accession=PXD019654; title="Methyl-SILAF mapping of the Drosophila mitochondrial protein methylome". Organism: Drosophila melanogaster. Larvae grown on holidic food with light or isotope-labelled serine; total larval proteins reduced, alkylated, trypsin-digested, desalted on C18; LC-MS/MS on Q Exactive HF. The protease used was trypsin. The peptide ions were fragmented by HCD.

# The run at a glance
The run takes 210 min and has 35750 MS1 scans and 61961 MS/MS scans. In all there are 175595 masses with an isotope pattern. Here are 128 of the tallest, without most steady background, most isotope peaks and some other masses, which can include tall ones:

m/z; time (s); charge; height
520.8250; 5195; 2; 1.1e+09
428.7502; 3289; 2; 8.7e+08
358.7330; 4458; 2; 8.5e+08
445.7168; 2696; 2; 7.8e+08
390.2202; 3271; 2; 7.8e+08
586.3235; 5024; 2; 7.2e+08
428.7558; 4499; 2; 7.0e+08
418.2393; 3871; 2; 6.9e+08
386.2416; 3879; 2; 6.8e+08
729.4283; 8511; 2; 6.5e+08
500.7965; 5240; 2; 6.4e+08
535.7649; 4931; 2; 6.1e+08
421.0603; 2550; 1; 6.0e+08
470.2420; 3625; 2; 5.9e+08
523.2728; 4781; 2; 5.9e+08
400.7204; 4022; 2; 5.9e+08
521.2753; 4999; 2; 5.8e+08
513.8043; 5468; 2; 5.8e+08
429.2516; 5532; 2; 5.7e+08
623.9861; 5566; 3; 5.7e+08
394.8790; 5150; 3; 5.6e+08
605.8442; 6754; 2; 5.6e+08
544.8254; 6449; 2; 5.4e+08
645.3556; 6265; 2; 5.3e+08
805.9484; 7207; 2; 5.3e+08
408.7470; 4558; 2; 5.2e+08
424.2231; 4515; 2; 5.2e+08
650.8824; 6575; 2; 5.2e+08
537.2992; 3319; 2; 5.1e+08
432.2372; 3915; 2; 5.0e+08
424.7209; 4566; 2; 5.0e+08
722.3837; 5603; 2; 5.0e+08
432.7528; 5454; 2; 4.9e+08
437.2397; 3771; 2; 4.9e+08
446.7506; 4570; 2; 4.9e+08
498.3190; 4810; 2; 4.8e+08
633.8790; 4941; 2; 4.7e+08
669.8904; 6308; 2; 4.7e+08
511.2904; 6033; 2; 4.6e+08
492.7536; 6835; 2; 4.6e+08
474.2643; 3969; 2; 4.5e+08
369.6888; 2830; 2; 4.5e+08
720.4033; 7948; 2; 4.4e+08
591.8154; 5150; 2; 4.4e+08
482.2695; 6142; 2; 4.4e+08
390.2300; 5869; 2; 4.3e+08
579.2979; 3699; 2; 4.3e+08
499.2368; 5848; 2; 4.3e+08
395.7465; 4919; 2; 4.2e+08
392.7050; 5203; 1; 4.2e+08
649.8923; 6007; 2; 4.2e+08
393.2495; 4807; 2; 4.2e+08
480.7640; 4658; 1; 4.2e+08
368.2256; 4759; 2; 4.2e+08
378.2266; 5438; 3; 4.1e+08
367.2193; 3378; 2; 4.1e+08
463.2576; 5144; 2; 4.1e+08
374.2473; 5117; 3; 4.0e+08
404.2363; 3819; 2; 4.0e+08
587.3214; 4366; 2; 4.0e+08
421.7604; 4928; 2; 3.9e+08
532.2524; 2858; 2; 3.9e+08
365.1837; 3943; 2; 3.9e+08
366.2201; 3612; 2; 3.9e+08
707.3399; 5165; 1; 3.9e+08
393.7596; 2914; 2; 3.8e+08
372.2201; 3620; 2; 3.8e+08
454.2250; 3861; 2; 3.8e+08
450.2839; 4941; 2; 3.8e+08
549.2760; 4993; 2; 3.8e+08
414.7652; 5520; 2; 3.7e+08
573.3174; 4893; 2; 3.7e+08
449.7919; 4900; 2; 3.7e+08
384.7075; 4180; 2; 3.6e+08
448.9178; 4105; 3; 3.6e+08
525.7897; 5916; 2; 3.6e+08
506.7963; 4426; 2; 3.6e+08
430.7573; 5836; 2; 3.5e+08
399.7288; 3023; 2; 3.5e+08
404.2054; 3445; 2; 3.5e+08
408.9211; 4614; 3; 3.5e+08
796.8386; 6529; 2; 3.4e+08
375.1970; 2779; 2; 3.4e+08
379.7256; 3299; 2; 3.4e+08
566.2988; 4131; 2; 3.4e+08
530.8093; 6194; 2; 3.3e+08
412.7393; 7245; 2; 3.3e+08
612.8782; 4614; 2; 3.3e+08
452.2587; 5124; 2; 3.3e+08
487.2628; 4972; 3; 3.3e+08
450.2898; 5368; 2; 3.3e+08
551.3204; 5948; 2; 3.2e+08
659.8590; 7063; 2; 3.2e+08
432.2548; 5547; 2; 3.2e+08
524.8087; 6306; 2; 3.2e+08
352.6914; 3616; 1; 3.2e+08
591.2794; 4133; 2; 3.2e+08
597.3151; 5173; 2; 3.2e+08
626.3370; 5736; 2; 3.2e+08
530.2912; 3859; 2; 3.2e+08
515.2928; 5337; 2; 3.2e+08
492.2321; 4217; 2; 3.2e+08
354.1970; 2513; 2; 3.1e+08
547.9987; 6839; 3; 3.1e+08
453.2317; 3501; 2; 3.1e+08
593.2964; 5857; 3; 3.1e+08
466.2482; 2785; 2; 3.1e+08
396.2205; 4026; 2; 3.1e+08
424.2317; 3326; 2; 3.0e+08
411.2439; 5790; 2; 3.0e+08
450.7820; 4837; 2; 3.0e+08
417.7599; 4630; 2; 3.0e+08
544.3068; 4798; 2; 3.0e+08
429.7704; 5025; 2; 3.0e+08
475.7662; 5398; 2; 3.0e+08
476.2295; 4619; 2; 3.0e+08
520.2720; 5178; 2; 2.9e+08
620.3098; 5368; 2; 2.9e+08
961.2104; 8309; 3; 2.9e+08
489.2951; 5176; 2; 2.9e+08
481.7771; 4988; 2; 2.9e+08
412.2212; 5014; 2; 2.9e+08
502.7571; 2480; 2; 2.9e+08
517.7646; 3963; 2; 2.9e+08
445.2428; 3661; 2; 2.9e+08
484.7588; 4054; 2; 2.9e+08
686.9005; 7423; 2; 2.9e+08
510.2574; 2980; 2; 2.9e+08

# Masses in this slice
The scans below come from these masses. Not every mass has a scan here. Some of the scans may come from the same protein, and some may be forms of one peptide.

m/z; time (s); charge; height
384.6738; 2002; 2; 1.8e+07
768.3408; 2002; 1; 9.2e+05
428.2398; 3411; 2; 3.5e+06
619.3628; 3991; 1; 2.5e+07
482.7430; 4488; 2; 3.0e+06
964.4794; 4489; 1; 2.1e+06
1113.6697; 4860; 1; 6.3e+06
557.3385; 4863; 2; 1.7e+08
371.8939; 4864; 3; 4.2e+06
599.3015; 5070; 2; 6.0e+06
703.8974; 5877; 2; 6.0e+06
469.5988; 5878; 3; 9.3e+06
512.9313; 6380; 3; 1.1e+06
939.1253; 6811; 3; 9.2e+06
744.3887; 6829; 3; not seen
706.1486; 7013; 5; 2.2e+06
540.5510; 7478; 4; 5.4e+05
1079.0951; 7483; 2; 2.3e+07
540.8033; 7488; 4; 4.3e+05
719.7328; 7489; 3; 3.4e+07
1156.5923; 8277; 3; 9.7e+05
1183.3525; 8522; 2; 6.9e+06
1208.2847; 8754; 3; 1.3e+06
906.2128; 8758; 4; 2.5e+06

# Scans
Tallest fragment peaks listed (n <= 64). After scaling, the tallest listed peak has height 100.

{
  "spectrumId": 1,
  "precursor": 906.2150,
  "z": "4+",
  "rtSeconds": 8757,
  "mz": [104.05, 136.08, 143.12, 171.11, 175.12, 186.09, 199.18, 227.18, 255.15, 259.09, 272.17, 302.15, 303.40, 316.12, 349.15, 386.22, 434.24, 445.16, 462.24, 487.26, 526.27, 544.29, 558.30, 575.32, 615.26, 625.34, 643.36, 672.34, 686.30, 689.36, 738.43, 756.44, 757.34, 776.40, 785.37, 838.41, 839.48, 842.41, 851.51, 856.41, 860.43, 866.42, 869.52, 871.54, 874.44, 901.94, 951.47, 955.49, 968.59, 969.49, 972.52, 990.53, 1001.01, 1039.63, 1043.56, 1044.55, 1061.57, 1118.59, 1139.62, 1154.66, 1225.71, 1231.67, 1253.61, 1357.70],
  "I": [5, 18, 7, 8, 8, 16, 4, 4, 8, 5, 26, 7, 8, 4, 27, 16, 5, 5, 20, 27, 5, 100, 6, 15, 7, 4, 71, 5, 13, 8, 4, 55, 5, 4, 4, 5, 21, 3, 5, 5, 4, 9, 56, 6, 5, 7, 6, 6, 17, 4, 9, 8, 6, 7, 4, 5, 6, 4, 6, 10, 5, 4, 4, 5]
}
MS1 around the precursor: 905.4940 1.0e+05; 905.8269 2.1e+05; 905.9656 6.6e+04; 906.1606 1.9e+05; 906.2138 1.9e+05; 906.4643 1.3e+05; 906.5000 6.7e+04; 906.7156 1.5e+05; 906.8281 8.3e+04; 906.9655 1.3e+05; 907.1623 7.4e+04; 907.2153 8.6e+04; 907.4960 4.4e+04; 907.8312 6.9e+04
Peak labels: none
Call: none found
A peptide near this m/z would explain some peaks: ANYLLNSTIAGLEEADAVLLVGTNPR/3 at m/z 905.49, with 175.12 y1; 186.09 b2; 272.17 y2; 349.15 b3; 386.22 y3; 462.24 b4; 487.26 y4; 544.29 y5; 575.32 b5; 643.36 y6; 689.36 b6; 756.44 y7; 776.40 b7; 869.52 y8; 968.59 y9; 1061.57 b10; 1118.59 b11; 1154.66 y11; 1231.67 b12

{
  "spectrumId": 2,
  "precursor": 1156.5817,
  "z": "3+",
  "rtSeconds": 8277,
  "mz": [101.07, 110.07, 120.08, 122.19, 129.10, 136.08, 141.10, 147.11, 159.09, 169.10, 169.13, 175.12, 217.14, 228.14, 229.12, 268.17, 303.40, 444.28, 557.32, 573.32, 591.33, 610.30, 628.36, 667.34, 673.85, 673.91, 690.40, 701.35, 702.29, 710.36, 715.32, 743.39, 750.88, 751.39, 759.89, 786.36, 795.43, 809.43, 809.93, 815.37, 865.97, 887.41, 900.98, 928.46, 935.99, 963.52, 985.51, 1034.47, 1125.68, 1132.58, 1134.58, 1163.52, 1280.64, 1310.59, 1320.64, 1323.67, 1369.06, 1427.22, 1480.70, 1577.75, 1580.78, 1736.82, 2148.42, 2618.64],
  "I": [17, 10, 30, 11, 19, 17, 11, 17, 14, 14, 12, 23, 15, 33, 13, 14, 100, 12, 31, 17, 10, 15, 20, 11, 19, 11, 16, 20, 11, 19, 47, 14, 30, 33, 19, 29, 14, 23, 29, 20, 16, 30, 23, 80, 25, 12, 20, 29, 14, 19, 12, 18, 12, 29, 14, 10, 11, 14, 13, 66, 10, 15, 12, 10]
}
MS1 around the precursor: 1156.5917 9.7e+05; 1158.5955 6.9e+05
Peak labels: 175.12 y1; 715.32 y6; 786.36 y7; 887.41 y8; 1034.47 y9; 1163.52 y10; 1310.59 y11; 1480.70 y13; 1577.75 y14; 702.29 b7; 815.37 b8; 928.46 b9; 610.30 b12 2+; 710.36 b14 2+; 759.89 b15 2+; 809.43 b16 2+; 865.97 b17 2+; 701.35 b14-H2O 2+; 750.88 b15-H2O 2+; 935.99 b19-H2O 2+; 141.10 int AP-CO; 169.10 int AP; 268.17 int PAV; 591.33 int PHGLSV; 110.07 immonium H; 120.08 immonium F; 136.08 immonium Y; 751.39 b15-H2O 2+ 13C; 809.93 b16 2+ 13C
Call: GYSADHALIPHGLSVVISAPAVFEFTAPAC(cam)PDR selected as M+2
Confidence in the match: 99%
Protein: Probable hydroxyacid-oxoacid transhydrogenase, mitochondrial (T3dh, Q9W265)

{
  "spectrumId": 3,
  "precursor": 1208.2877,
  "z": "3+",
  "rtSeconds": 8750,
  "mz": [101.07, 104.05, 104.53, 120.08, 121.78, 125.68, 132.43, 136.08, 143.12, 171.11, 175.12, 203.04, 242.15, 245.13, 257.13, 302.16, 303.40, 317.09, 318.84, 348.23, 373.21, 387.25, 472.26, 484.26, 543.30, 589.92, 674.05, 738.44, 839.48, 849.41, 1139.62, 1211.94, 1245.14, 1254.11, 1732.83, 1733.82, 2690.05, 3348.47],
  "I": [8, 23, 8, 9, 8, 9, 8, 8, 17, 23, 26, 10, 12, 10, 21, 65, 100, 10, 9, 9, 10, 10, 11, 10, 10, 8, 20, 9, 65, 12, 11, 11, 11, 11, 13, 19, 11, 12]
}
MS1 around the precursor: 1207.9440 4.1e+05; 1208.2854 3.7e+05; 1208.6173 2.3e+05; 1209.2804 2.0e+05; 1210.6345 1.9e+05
Peak labels: 175.12 y1; 839.48 y6; 1139.62 y9; 171.11 b2; 302.16 b3; 472.26 b5; 543.30 b6; 143.12 a2; 242.15 int LGA; 101.07 immonium Q; 104.05 immonium M; 136.08 immonium Y
Call: AVMLGAQSLMLGYADVVVAGGMESMSNVPYYLKR selected as M+2
Confidence in the match: 45%
Other candidates: AVMLGAQSLMLGYADVVVAGGMESMSN(deam)VPYYLKR selected as M+1, 15%
The extra dalton could be deamidation or an isotope peak.
Protein: Acetyl-CoA acetyltransferase 1, isoform A (Acat1, Q9W3N9), if the peptide is right

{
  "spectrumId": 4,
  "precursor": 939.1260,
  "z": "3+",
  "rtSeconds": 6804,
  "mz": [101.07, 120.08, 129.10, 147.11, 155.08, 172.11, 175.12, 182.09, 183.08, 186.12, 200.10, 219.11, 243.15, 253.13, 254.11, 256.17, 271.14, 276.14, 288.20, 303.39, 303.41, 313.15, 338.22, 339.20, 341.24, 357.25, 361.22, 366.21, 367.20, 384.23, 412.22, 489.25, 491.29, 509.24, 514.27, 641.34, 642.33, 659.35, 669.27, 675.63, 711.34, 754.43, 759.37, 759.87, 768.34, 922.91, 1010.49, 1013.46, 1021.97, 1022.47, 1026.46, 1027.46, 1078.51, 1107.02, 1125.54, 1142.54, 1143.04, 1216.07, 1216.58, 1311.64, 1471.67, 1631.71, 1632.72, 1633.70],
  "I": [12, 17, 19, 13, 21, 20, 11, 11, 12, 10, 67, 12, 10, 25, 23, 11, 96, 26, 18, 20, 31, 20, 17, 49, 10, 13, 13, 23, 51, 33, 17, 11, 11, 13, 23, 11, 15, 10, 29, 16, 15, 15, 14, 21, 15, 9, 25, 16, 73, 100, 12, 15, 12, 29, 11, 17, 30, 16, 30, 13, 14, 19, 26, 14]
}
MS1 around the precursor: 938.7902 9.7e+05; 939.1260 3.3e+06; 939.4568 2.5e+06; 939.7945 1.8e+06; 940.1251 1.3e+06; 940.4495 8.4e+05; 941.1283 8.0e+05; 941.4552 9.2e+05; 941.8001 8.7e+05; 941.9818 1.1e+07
Peak labels: 147.11 y1; 509.24 y5; 669.27 y6; 768.34 y7; 1010.49 y9; 1311.64 y12; 1471.67 y13; 1631.71 y14; 922.91 y16 2+; 1021.97 y18 2+; 1078.51 y19 2+; 1107.02 y20 2+; 1142.54 y21 2+; 1216.07 y22 2+; 200.10 b2; 271.14 b3; 384.23 b4; 659.35 b7; 129.10 y1-H2O; 1013.46 y18-NH3 2+; 182.09 b2-H2O; 183.08 b2-NH3; 253.13 b3-H2O; 254.11 b3-NH3; 366.21 b4-H2O; 367.20 b4-NH3; 514.27 b5-NH3; 641.34 b7-H2O; 642.33 b7-NH3; 754.43 b8-H2O; 101.07 a1; 172.11 a2; 243.15 a3; 219.11 int FA; 256.17 int AAI; 276.14 int FAG; 313.15 int PTN; 339.20 int AGLP; 412.22 int PTNV; 120.08 immonium F; 1022.47 y18 2+ 13C; 1143.04 y21 2+ 13C; 1216.58 y22 2+ 13C; 1632.72 y14 13C
Call: QAAIFAGLPTNVC(cam)C(cam)TTVNKVC(cam)SSGMK selected as M+1
Confidence in the match: 99%
Protein: Acetyl-CoA acetyltransferase 1, isoform A (Acat1, Q9W3N9)

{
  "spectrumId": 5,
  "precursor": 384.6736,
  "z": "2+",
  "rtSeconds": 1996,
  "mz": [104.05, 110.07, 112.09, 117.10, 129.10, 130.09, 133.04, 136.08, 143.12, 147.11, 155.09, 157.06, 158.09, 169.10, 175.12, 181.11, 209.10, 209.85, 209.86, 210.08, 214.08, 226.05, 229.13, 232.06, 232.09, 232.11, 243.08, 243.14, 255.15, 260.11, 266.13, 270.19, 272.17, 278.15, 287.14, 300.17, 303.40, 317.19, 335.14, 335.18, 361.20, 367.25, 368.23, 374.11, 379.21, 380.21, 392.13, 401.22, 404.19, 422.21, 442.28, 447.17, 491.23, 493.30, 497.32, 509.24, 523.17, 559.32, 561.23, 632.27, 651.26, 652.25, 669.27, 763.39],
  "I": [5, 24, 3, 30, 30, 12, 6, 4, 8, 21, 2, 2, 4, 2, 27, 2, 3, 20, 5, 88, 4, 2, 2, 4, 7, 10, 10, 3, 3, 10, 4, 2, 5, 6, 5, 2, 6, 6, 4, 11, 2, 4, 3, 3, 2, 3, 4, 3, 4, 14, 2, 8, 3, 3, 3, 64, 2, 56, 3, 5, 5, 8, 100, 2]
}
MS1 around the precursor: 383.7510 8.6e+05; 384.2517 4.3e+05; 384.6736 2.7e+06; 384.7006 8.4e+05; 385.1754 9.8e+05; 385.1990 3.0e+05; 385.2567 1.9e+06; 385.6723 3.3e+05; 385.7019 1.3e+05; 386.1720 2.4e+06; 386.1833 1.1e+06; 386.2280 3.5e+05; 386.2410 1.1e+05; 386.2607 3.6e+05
Peak labels: 147.11 y1; 278.15 y2; 335.18 y3; 422.21 y4; 509.24 y5; 669.27 y6; 335.14 y6 2+; 260.11 b2; 129.10 y1-H2O; 130.09 y1-NH3; 491.23 y5-H2O; 651.26 y6-H2O; 652.25 y6-NH3; 232.11 a2; 214.08 int SSG-H2O; 232.09 int SSG; 392.13 int C(cam)SSG; 104.05 immonium M; 133.04 immonium C(cam)
Call: VC(cam)SSGMK
Confidence in the match: 99%
Protein: Acetyl-CoA acetyltransferase 1, isoform A (Acat1, Q9W3N9)

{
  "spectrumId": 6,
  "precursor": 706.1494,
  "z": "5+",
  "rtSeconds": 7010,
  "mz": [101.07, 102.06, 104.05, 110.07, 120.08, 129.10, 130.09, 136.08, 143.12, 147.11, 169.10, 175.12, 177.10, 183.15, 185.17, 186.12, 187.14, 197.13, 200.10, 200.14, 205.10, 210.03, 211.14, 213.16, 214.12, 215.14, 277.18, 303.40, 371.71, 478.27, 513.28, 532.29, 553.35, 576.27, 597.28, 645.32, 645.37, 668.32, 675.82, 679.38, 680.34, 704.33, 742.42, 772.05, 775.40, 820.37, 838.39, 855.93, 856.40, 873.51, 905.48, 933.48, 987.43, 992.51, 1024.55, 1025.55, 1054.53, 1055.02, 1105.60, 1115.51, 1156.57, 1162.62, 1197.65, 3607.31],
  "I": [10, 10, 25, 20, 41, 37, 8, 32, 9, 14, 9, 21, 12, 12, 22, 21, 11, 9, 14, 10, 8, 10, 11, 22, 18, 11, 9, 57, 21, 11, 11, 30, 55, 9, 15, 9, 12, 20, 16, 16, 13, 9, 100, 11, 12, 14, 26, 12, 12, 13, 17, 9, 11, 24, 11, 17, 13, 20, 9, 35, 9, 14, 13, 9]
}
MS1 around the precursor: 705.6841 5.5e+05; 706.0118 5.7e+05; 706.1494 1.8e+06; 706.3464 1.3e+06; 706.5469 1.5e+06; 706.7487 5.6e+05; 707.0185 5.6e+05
Peak labels: 175.12 y1; 532.29 y5; 645.37 y6; 742.42 y7; 371.71 y7 2+; 905.48 y8; 992.51 y9; 1105.60 y10; 1162.62 y11; 933.48 y17 2+; 1054.53 y20 2+; 1156.57 y22 2+; 597.28 b5; 668.32 b6; 856.40 b8; 987.43 b9; 1115.51 b11; 838.39 b8-H2O; 177.10 int GF-CO; 183.15 int PI-CO; 186.12 int NV-CO; 205.10 int GF; 211.14 int PI; 214.12 int NV; 101.07 immonium Q; 104.05 immonium M; 110.07 immonium H; 120.08 immonium F; 136.08 immonium Y; 1055.02 y20 2+ 13C
Call: SQMHLASTMAGVGFGNAGVHLC(cam)HGLSYPISGNVR selected as M+1
Confidence in the match: 90%
Protein: Probable hydroxyacid-oxoacid transhydrogenase, mitochondrial (T3dh, Q9W265)

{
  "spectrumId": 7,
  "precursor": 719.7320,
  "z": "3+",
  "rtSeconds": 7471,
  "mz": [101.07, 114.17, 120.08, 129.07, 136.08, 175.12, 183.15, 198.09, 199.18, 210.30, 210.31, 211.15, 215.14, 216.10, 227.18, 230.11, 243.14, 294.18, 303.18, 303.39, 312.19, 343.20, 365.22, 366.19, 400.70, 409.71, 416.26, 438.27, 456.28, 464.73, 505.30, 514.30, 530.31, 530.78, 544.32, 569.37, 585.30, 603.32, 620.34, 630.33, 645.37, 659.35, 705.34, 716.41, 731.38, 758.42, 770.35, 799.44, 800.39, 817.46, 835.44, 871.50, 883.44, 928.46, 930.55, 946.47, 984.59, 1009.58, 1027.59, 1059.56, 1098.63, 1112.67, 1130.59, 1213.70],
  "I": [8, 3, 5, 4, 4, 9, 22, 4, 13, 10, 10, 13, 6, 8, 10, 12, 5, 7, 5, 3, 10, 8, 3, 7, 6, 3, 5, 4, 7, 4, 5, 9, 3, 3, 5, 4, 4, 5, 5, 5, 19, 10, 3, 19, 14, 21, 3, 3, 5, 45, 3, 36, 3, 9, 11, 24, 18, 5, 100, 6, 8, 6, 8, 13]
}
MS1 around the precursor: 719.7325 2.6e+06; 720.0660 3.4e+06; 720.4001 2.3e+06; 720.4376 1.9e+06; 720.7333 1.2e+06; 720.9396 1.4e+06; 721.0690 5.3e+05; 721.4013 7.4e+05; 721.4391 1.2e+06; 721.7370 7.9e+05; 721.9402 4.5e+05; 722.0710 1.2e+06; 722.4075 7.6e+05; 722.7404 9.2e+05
Peak labels: 175.12 y1; 303.18 y3; 416.26 y4; 544.32 y5; 645.37 y6; 716.41 y7; 817.46 y8; 930.55 y9; 1027.59 y10; 514.30 y10 2+; 1098.63 y11; 312.19 b3; 603.32 b6; 731.38 b7; 946.47 b9; 1059.56 b10; 1130.59 b11; 799.44 y8-H2O; 1009.58 y10-H2O; 505.30 y10-H2O 2+; 294.18 b3-H2O; 585.30 b6-H2O; 800.39 b8-H2O; 928.46 b9-H2O; 129.07 int GA; 183.15 int PI-CO; 198.09 int QS-H2O; 211.15 int PI; 215.14 int LT; 216.10 int QS; 230.11 int TQ; 343.20 int TQL; 630.33 int PIGSFQ; 101.07 immonium Q; 120.08 immonium F
Call: TPIGSFQSQLAPLTATQLGAR
Confidence in the match: 99%
Protein: Acetyl-CoA acetyltransferase 1, isoform A (Acat1, Q9W3N9)
Likely interfering peptide: ILTQIIVEQLNR/2 at m/z 720.44, with 227.18 b2; 456.28 b4; 530.31 y4; 569.37 b5; 659.35 y5; 758.42 y6; 871.50 y7; 984.59 y8; 1213.70 y10

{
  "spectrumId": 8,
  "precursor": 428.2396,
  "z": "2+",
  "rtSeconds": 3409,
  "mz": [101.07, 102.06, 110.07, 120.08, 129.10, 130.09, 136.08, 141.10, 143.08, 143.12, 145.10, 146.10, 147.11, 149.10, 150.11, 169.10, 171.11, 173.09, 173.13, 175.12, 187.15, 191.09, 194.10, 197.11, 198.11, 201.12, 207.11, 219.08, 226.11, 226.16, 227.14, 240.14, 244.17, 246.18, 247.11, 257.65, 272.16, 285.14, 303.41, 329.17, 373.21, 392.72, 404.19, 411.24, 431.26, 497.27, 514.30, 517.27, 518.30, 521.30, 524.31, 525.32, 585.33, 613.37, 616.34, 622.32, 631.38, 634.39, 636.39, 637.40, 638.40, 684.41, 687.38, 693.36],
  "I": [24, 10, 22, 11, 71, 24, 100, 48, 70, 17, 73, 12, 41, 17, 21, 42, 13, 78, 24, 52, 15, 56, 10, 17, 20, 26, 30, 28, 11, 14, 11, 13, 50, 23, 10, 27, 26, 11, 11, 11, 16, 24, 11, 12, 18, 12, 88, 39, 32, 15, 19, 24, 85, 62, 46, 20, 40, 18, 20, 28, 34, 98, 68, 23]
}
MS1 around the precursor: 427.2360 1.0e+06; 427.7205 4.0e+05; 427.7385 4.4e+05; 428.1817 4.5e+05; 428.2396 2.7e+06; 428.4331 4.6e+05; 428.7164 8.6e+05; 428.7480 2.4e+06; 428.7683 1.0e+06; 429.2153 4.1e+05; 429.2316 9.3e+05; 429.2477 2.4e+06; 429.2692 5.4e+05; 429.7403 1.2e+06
Peak labels: 175.12 y1; 404.19 y3; 517.27 y4; 616.34 y5; 687.38 y6; 392.72 y7 2+; 169.10 b2; 240.14 b3; 141.10 a2
Call: APAVLNDR
Confidence in the match: 99%
Protein: Fas-associated factor (Faf2, O77047)
Likely interfering peptide: TAVAPIER/2 at m/z 428.75, with 173.09 b2; 272.16 b3; 514.30 y4; 585.33 y5; 684.41 y6

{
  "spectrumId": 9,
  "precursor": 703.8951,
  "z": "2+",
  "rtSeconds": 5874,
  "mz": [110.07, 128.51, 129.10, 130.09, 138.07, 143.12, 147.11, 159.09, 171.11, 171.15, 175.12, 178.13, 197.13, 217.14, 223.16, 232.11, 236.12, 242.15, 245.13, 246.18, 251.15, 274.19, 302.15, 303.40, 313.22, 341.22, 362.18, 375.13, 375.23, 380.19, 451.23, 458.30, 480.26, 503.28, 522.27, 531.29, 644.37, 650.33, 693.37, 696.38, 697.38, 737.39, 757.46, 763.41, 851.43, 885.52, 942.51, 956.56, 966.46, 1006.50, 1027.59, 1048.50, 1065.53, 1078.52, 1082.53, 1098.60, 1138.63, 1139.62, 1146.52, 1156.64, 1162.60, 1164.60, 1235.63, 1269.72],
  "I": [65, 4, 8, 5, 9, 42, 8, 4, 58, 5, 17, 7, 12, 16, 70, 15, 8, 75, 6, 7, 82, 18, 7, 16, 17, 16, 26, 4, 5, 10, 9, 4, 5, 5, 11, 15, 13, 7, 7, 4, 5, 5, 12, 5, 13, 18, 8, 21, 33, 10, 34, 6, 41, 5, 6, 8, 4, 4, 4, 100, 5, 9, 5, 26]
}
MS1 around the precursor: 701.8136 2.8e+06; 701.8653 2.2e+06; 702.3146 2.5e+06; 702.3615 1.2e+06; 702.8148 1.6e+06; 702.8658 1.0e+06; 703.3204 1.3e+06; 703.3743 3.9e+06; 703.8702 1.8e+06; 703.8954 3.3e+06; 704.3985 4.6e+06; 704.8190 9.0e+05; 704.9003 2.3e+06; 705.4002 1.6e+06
Peak labels: 175.12 y1; 274.19 y2; 531.29 y5; 644.37 y6; 757.46 y7; 885.52 y8; 956.56 y9; 1027.59 y10; 1156.64 y11; 1269.72 y12; 251.15 b2; 380.19 b3; 451.23 b4; 522.27 b5; 650.33 b6; 763.41 b7; 1138.63 y11-H2O; 1139.62 y11-NH3; 362.18 b3-H2O; 223.16 a2; 110.07 immonium H
Call: HLEAAQLLGAEVR
Confidence in the match: 99%
Protein: Probable hydroxyacid-oxoacid transhydrogenase, mitochondrial (T3dh, Q9W265)
Likely interfering peptide: GLAVVDNSFQEVK/2 at m/z 703.37, with 147.11 y1; 171.11 b2; 242.15 b3; 246.18 y2; 341.22 b4; 375.23 y3; 503.28 y4; 737.39 y6; 851.43 y7; 966.46 y8; 1065.53 y9; 1164.60 y10; 1235.63 y11

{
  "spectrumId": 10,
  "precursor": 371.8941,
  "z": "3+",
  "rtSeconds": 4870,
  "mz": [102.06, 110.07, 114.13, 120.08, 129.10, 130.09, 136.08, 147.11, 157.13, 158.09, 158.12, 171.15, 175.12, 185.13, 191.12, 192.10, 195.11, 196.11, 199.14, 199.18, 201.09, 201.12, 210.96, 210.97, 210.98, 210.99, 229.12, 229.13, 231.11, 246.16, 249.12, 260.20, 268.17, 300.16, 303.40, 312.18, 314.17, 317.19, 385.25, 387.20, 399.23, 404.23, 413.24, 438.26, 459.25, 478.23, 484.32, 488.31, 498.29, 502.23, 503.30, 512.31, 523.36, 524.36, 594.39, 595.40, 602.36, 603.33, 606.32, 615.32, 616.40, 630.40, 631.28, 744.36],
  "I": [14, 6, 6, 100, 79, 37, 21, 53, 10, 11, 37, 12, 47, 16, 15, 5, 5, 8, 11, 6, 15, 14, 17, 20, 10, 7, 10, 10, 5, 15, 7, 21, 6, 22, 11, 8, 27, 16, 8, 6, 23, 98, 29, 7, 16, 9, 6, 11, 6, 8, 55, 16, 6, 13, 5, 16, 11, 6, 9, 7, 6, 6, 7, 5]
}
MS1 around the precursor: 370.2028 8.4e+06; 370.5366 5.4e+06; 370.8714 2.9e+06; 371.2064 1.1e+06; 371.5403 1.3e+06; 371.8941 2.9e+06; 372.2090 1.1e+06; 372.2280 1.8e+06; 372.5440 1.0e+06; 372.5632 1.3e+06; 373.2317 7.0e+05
Peak labels: 175.12 y1; 246.16 y2; 317.19 y3; 404.23 y4; 503.30 y5; 602.36 y6; 185.13 b2; 314.17 b3; 413.24 b4; 512.31 b5; 158.09 y1-NH3; 229.13 y2-NH3; 387.20 y4-NH3; 157.13 a2; 385.25 a4; 484.32 a5; 300.16 int AEV; 399.23 int AEVV; 102.06 immonium E
Call: IAEVVVVSAAR
Confidence in the match: 99%
Protein: Acetyl-CoA acetyltransferase 1, isoform A (Acat1, Q9W3N9)

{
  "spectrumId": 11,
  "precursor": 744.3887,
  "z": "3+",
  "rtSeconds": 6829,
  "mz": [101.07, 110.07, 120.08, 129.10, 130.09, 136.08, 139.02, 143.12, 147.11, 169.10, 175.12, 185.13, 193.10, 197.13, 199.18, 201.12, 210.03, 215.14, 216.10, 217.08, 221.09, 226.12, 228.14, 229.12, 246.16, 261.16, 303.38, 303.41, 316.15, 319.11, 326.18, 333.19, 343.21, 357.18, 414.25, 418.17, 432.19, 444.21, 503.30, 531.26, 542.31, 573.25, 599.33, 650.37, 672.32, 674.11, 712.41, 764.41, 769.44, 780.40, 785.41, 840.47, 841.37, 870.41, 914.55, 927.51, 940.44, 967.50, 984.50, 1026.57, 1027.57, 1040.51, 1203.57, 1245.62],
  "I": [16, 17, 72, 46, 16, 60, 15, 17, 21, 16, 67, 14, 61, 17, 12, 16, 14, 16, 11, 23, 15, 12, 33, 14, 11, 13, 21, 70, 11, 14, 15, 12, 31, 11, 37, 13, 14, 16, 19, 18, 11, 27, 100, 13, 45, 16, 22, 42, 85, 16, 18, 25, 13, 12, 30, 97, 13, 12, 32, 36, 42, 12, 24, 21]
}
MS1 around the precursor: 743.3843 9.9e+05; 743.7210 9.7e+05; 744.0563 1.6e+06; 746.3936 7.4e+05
Peak labels: 175.12 y1; 246.16 y2; 343.21 y3; 414.25 y4; 542.31 y5; 599.33 y6; 712.41 y7; 769.44 y8; 840.47 y9; 927.51 y10; 1026.57 y11; 217.08 b2; 316.15 b3; 444.21 b4; 573.25 b5; 672.32 b6; 785.41 b7; 326.18 y3-NH3; 216.10 int SAG; 228.14 int GLG; 319.11 int M(ox)GN; 357.18 int VQE; 418.17 int M(ox)GNV; 432.19 int IM(ox)GN; 101.07 immonium Q; 1027.57 y11 13C
Call: TDVQEVIM(ox)GNVVSAGLGQAPAR selected as M+3
Confidence in the match: 95%
Other candidates: TDVQEVIM(ox)GN(deam)VVSAGLGQAPAR selected as M+2, 5%
The extra dalton could be deamidation or an isotope peak.
Protein: Acetyl-CoA acetyltransferase 1, isoform A (Acat1, Q9W3N9)

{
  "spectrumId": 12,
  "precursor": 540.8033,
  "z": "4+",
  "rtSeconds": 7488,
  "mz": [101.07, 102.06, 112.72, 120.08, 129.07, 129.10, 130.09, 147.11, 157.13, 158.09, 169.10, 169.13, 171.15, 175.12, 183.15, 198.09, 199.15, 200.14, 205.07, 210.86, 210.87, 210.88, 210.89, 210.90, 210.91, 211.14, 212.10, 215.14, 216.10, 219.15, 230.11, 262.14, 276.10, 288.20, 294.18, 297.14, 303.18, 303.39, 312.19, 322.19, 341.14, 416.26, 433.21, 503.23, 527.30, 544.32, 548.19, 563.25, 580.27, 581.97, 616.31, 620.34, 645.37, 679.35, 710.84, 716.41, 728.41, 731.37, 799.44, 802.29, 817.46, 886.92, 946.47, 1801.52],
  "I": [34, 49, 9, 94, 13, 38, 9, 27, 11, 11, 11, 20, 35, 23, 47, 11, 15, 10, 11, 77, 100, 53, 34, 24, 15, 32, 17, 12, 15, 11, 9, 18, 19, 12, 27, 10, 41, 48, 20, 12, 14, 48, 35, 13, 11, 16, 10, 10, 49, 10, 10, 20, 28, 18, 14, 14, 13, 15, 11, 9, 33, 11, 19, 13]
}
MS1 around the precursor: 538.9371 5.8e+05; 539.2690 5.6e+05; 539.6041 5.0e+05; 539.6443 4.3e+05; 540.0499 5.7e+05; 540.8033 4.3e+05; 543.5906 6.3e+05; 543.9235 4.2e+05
Peak labels: 175.12 y1; 303.18 y3; 416.26 y4; 544.32 y5; 645.37 y6; 716.41 y7; 817.46 y8; 312.19 b3; 731.37 b7; 946.47 b9; 158.09 y1-NH3; 527.30 y5-NH3; 799.44 y8-H2O; 294.18 b3-H2O; 101.07 immonium Q; 120.08 immonium F
Call: TPIGSFQSQLAPLTATQLGAR selected as M+3
Confidence in the match: 99%
Protein: Acetyl-CoA acetyltransferase 1, isoform A (Acat1, Q9W3N9)

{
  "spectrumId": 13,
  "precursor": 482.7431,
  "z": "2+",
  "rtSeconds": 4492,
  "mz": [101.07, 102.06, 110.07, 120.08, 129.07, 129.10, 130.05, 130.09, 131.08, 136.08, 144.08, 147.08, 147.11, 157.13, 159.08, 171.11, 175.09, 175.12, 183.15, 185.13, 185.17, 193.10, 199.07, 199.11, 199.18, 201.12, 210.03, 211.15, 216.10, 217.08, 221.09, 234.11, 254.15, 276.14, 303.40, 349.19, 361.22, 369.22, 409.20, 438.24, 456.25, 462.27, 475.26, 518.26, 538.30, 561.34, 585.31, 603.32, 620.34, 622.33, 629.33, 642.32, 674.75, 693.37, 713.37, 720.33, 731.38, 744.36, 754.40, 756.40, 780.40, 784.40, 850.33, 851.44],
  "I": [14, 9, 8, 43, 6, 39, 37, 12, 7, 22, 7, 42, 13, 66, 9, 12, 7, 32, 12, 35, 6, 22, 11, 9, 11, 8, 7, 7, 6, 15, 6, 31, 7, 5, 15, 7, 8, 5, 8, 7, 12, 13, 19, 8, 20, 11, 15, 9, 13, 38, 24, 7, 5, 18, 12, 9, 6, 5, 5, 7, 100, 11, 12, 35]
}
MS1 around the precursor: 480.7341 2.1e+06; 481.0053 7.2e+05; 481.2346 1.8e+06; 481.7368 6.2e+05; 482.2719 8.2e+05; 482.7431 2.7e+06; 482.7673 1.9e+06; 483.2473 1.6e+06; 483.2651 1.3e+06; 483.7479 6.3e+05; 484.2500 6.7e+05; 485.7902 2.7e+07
Peak labels: 147.08 y1; 234.11 y2; 199.11 b2; 369.22 b4; 456.25 b5; 603.32 b6; 731.38 b7; 129.07 y1-H2O; 130.05 y1-NH3; 216.10 y2-H2O; 217.08 y2-NH3; 438.24 b5-H2O; 585.31 b6-H2O; 713.37 b7-H2O; 171.11 a2; 101.07 immonium Q; 120.08 immonium F
Call: TPIGSFQSQ
Confidence in the match: 99%
Protein: Acetyl-CoA acetyltransferase 1, isoform A (Acat1, Q9W3N9)

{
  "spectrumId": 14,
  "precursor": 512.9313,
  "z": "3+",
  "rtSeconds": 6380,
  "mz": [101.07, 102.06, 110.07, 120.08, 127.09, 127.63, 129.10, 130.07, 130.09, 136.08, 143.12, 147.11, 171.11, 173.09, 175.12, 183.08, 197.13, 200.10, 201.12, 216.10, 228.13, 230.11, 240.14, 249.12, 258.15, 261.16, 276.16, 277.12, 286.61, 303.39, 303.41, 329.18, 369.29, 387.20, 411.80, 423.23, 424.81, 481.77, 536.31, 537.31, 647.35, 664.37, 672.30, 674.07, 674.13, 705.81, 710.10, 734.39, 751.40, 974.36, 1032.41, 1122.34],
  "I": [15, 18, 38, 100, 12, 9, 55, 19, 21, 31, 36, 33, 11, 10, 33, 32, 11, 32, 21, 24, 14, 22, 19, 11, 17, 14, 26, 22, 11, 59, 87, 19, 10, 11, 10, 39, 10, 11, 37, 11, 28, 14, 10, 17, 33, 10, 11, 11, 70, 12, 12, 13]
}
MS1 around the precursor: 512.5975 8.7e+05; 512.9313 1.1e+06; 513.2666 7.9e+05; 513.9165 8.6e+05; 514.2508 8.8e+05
Peak labels: 147.11 y1; 276.16 y2; 423.23 y3; 536.31 y4; 664.37 y5; 751.40 y6; 200.10 b2; 672.30 b6; 129.10 y1-H2O; 130.09 y1-NH3; 258.15 y2-H2O; 647.35 y5-NH3; 183.08 b2-NH3; 329.18 int LSQ; 101.07 immonium Q; 102.06 immonium E; 120.08 immonium F
Call: AQTQENLSQLFEK selected as M+1
Confidence in the match: 99%
Protein: Probable hydroxyacid-oxoacid transhydrogenase, mitochondrial (T3dh, Q9W265)

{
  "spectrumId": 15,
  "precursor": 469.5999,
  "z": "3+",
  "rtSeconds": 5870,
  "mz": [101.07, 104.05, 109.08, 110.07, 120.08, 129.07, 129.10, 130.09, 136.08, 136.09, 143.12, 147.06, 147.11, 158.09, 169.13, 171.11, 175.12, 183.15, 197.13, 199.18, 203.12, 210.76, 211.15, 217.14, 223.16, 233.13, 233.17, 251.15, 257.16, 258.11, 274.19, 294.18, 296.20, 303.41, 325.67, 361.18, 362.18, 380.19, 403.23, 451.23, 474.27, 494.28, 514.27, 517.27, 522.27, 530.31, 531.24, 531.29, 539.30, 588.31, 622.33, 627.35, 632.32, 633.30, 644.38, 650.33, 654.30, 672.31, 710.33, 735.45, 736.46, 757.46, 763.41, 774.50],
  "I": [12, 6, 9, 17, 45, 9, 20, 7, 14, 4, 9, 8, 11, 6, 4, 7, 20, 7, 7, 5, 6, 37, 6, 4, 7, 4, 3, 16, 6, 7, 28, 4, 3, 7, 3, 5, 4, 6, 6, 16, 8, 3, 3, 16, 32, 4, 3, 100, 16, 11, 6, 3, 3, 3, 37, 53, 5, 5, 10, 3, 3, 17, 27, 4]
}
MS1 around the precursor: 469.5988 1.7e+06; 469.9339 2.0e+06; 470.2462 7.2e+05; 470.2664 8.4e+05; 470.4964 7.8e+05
The same neutral mass as scan 9, at another charge and at about the same time. Recurring here: scan 9's b5, b6, b7, y1, y2, y5, y6 and y7.
Peak labels: 175.12 y1; 274.19 y2; 403.23 y3; 474.27 y4; 531.29 y5; 644.38 y6; 757.46 y7; 251.15 b2; 380.19 b3; 451.23 b4; 522.27 b5; 650.33 b6; 325.67 b6 2+; 763.41 b7; 158.09 y1-NH3; 257.16 y2-NH3; 514.27 y5-NH3; 627.35 y6-NH3; 362.18 b3-H2O; 632.32 b6-H2O; 633.30 b6-NH3; 223.16 a2; 494.28 a5; 622.33 a6; 129.07 int GA; 143.12 int LG-CO; 171.11 int LG; 258.11 int GAE; 101.07 immonium Q; 110.07 immonium H
Call: HLEAAQLLGAEVR
Confidence in the match: 99%
Protein: Probable hydroxyacid-oxoacid transhydrogenase, mitochondrial (T3dh, Q9W265)

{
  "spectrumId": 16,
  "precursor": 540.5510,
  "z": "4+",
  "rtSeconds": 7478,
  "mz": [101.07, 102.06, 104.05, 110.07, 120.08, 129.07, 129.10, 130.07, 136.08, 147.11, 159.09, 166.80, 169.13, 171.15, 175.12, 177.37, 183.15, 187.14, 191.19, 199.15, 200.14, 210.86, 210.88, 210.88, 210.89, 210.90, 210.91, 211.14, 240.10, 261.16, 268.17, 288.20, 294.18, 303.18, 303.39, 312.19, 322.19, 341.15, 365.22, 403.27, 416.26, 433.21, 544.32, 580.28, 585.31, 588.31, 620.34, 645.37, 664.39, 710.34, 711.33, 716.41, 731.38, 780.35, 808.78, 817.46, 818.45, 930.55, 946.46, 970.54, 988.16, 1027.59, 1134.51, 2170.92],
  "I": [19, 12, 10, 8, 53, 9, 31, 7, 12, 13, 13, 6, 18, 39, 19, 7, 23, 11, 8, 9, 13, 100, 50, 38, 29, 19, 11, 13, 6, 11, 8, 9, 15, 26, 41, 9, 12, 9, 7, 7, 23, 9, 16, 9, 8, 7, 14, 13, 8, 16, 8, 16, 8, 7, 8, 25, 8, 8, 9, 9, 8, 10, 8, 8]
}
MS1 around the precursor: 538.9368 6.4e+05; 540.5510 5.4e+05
Peak labels: 175.12 y1; 303.18 y3; 416.26 y4; 544.32 y5; 645.37 y6; 716.41 y7; 817.46 y8; 930.55 y9; 1027.59 y10; 312.19 b3; 731.38 b7; 946.46 b9; 294.18 b3-H2O; 585.31 b6-H2O; 268.17 int PIG; 101.07 immonium Q; 120.08 immonium F
Call: TPIGSFQSQLAPLTATQLGAR selected as M+2
Confidence in the match: 99%
Protein: Acetyl-CoA acetyltransferase 1, isoform A (Acat1, Q9W3N9)

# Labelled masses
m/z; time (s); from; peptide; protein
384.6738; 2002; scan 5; VC(cam)SSGMK; Acat1
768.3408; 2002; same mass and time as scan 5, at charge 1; VC(cam)SSGMK; Acat1
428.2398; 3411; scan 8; APAVLNDR; Faf2
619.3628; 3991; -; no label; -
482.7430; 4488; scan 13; TPIGSFQSQ; Acat1
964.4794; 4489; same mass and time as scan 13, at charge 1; TPIGSFQSQ; Acat1
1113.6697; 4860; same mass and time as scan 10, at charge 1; IAEVVVVSAAR; Acat1
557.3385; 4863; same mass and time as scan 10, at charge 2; IAEVVVVSAAR; Acat1
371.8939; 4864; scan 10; IAEVVVVSAAR; Acat1
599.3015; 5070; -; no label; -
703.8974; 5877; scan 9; HLEAAQLLGAEVR; T3dh
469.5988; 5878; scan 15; HLEAAQLLGAEVR; T3dh
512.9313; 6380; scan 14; AQTQENLSQLFEK selected as M+1; T3dh
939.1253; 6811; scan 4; QAAIFAGLPTNVC(cam)C(cam)TTVNKVC(cam)SSGMK selected as M+1; Acat1
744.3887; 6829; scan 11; TDVQEVIM(ox)GNVVSAGLGQAPAR selected as M+3; Acat1
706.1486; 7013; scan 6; SQMHLASTMAGVGFGNAGVHLC(cam)HGLSYPISGNVR selected as M+1; T3dh
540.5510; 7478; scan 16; TPIGSFQSQLAPLTATQLGAR selected as M+2; Acat1
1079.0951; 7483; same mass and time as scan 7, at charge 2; TPIGSFQSQLAPLTATQLGAR; Acat1
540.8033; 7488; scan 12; TPIGSFQSQLAPLTATQLGAR selected as M+3; Acat1
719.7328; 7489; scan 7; TPIGSFQSQLAPLTATQLGAR; Acat1
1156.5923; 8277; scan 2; GYSADHALIPHGLSVVISAPAVFEFTAPAC(cam)PDR selected as M+2; T3dh
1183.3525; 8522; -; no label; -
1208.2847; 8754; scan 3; AVMLGAQSLMLGYADVVVAGGMESMSNVPYYLKR selected as M+2 (only a guess); Acat1, if the peptide is right
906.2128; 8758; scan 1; no label; -

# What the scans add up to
- Scans 2, 6, 9, 14 and 15: 4 peptides of Probable hydroxyacid-oxoacid transhydrogenase, mitochondrial (T3dh, Q9W265). These scans cover residues 305-338, 344-389 and 447-459 of its 464 residues.
- Scans 4, 5, 7, 10, 11, 12, 13 and 16: 6 peptides of Acetyl-CoA acetyltransferase 1, isoform A (Acat1, Q9W3N9). These scans cover residues 22-53 and 67-114 of its 410 residues. Scan 3 may belong here too.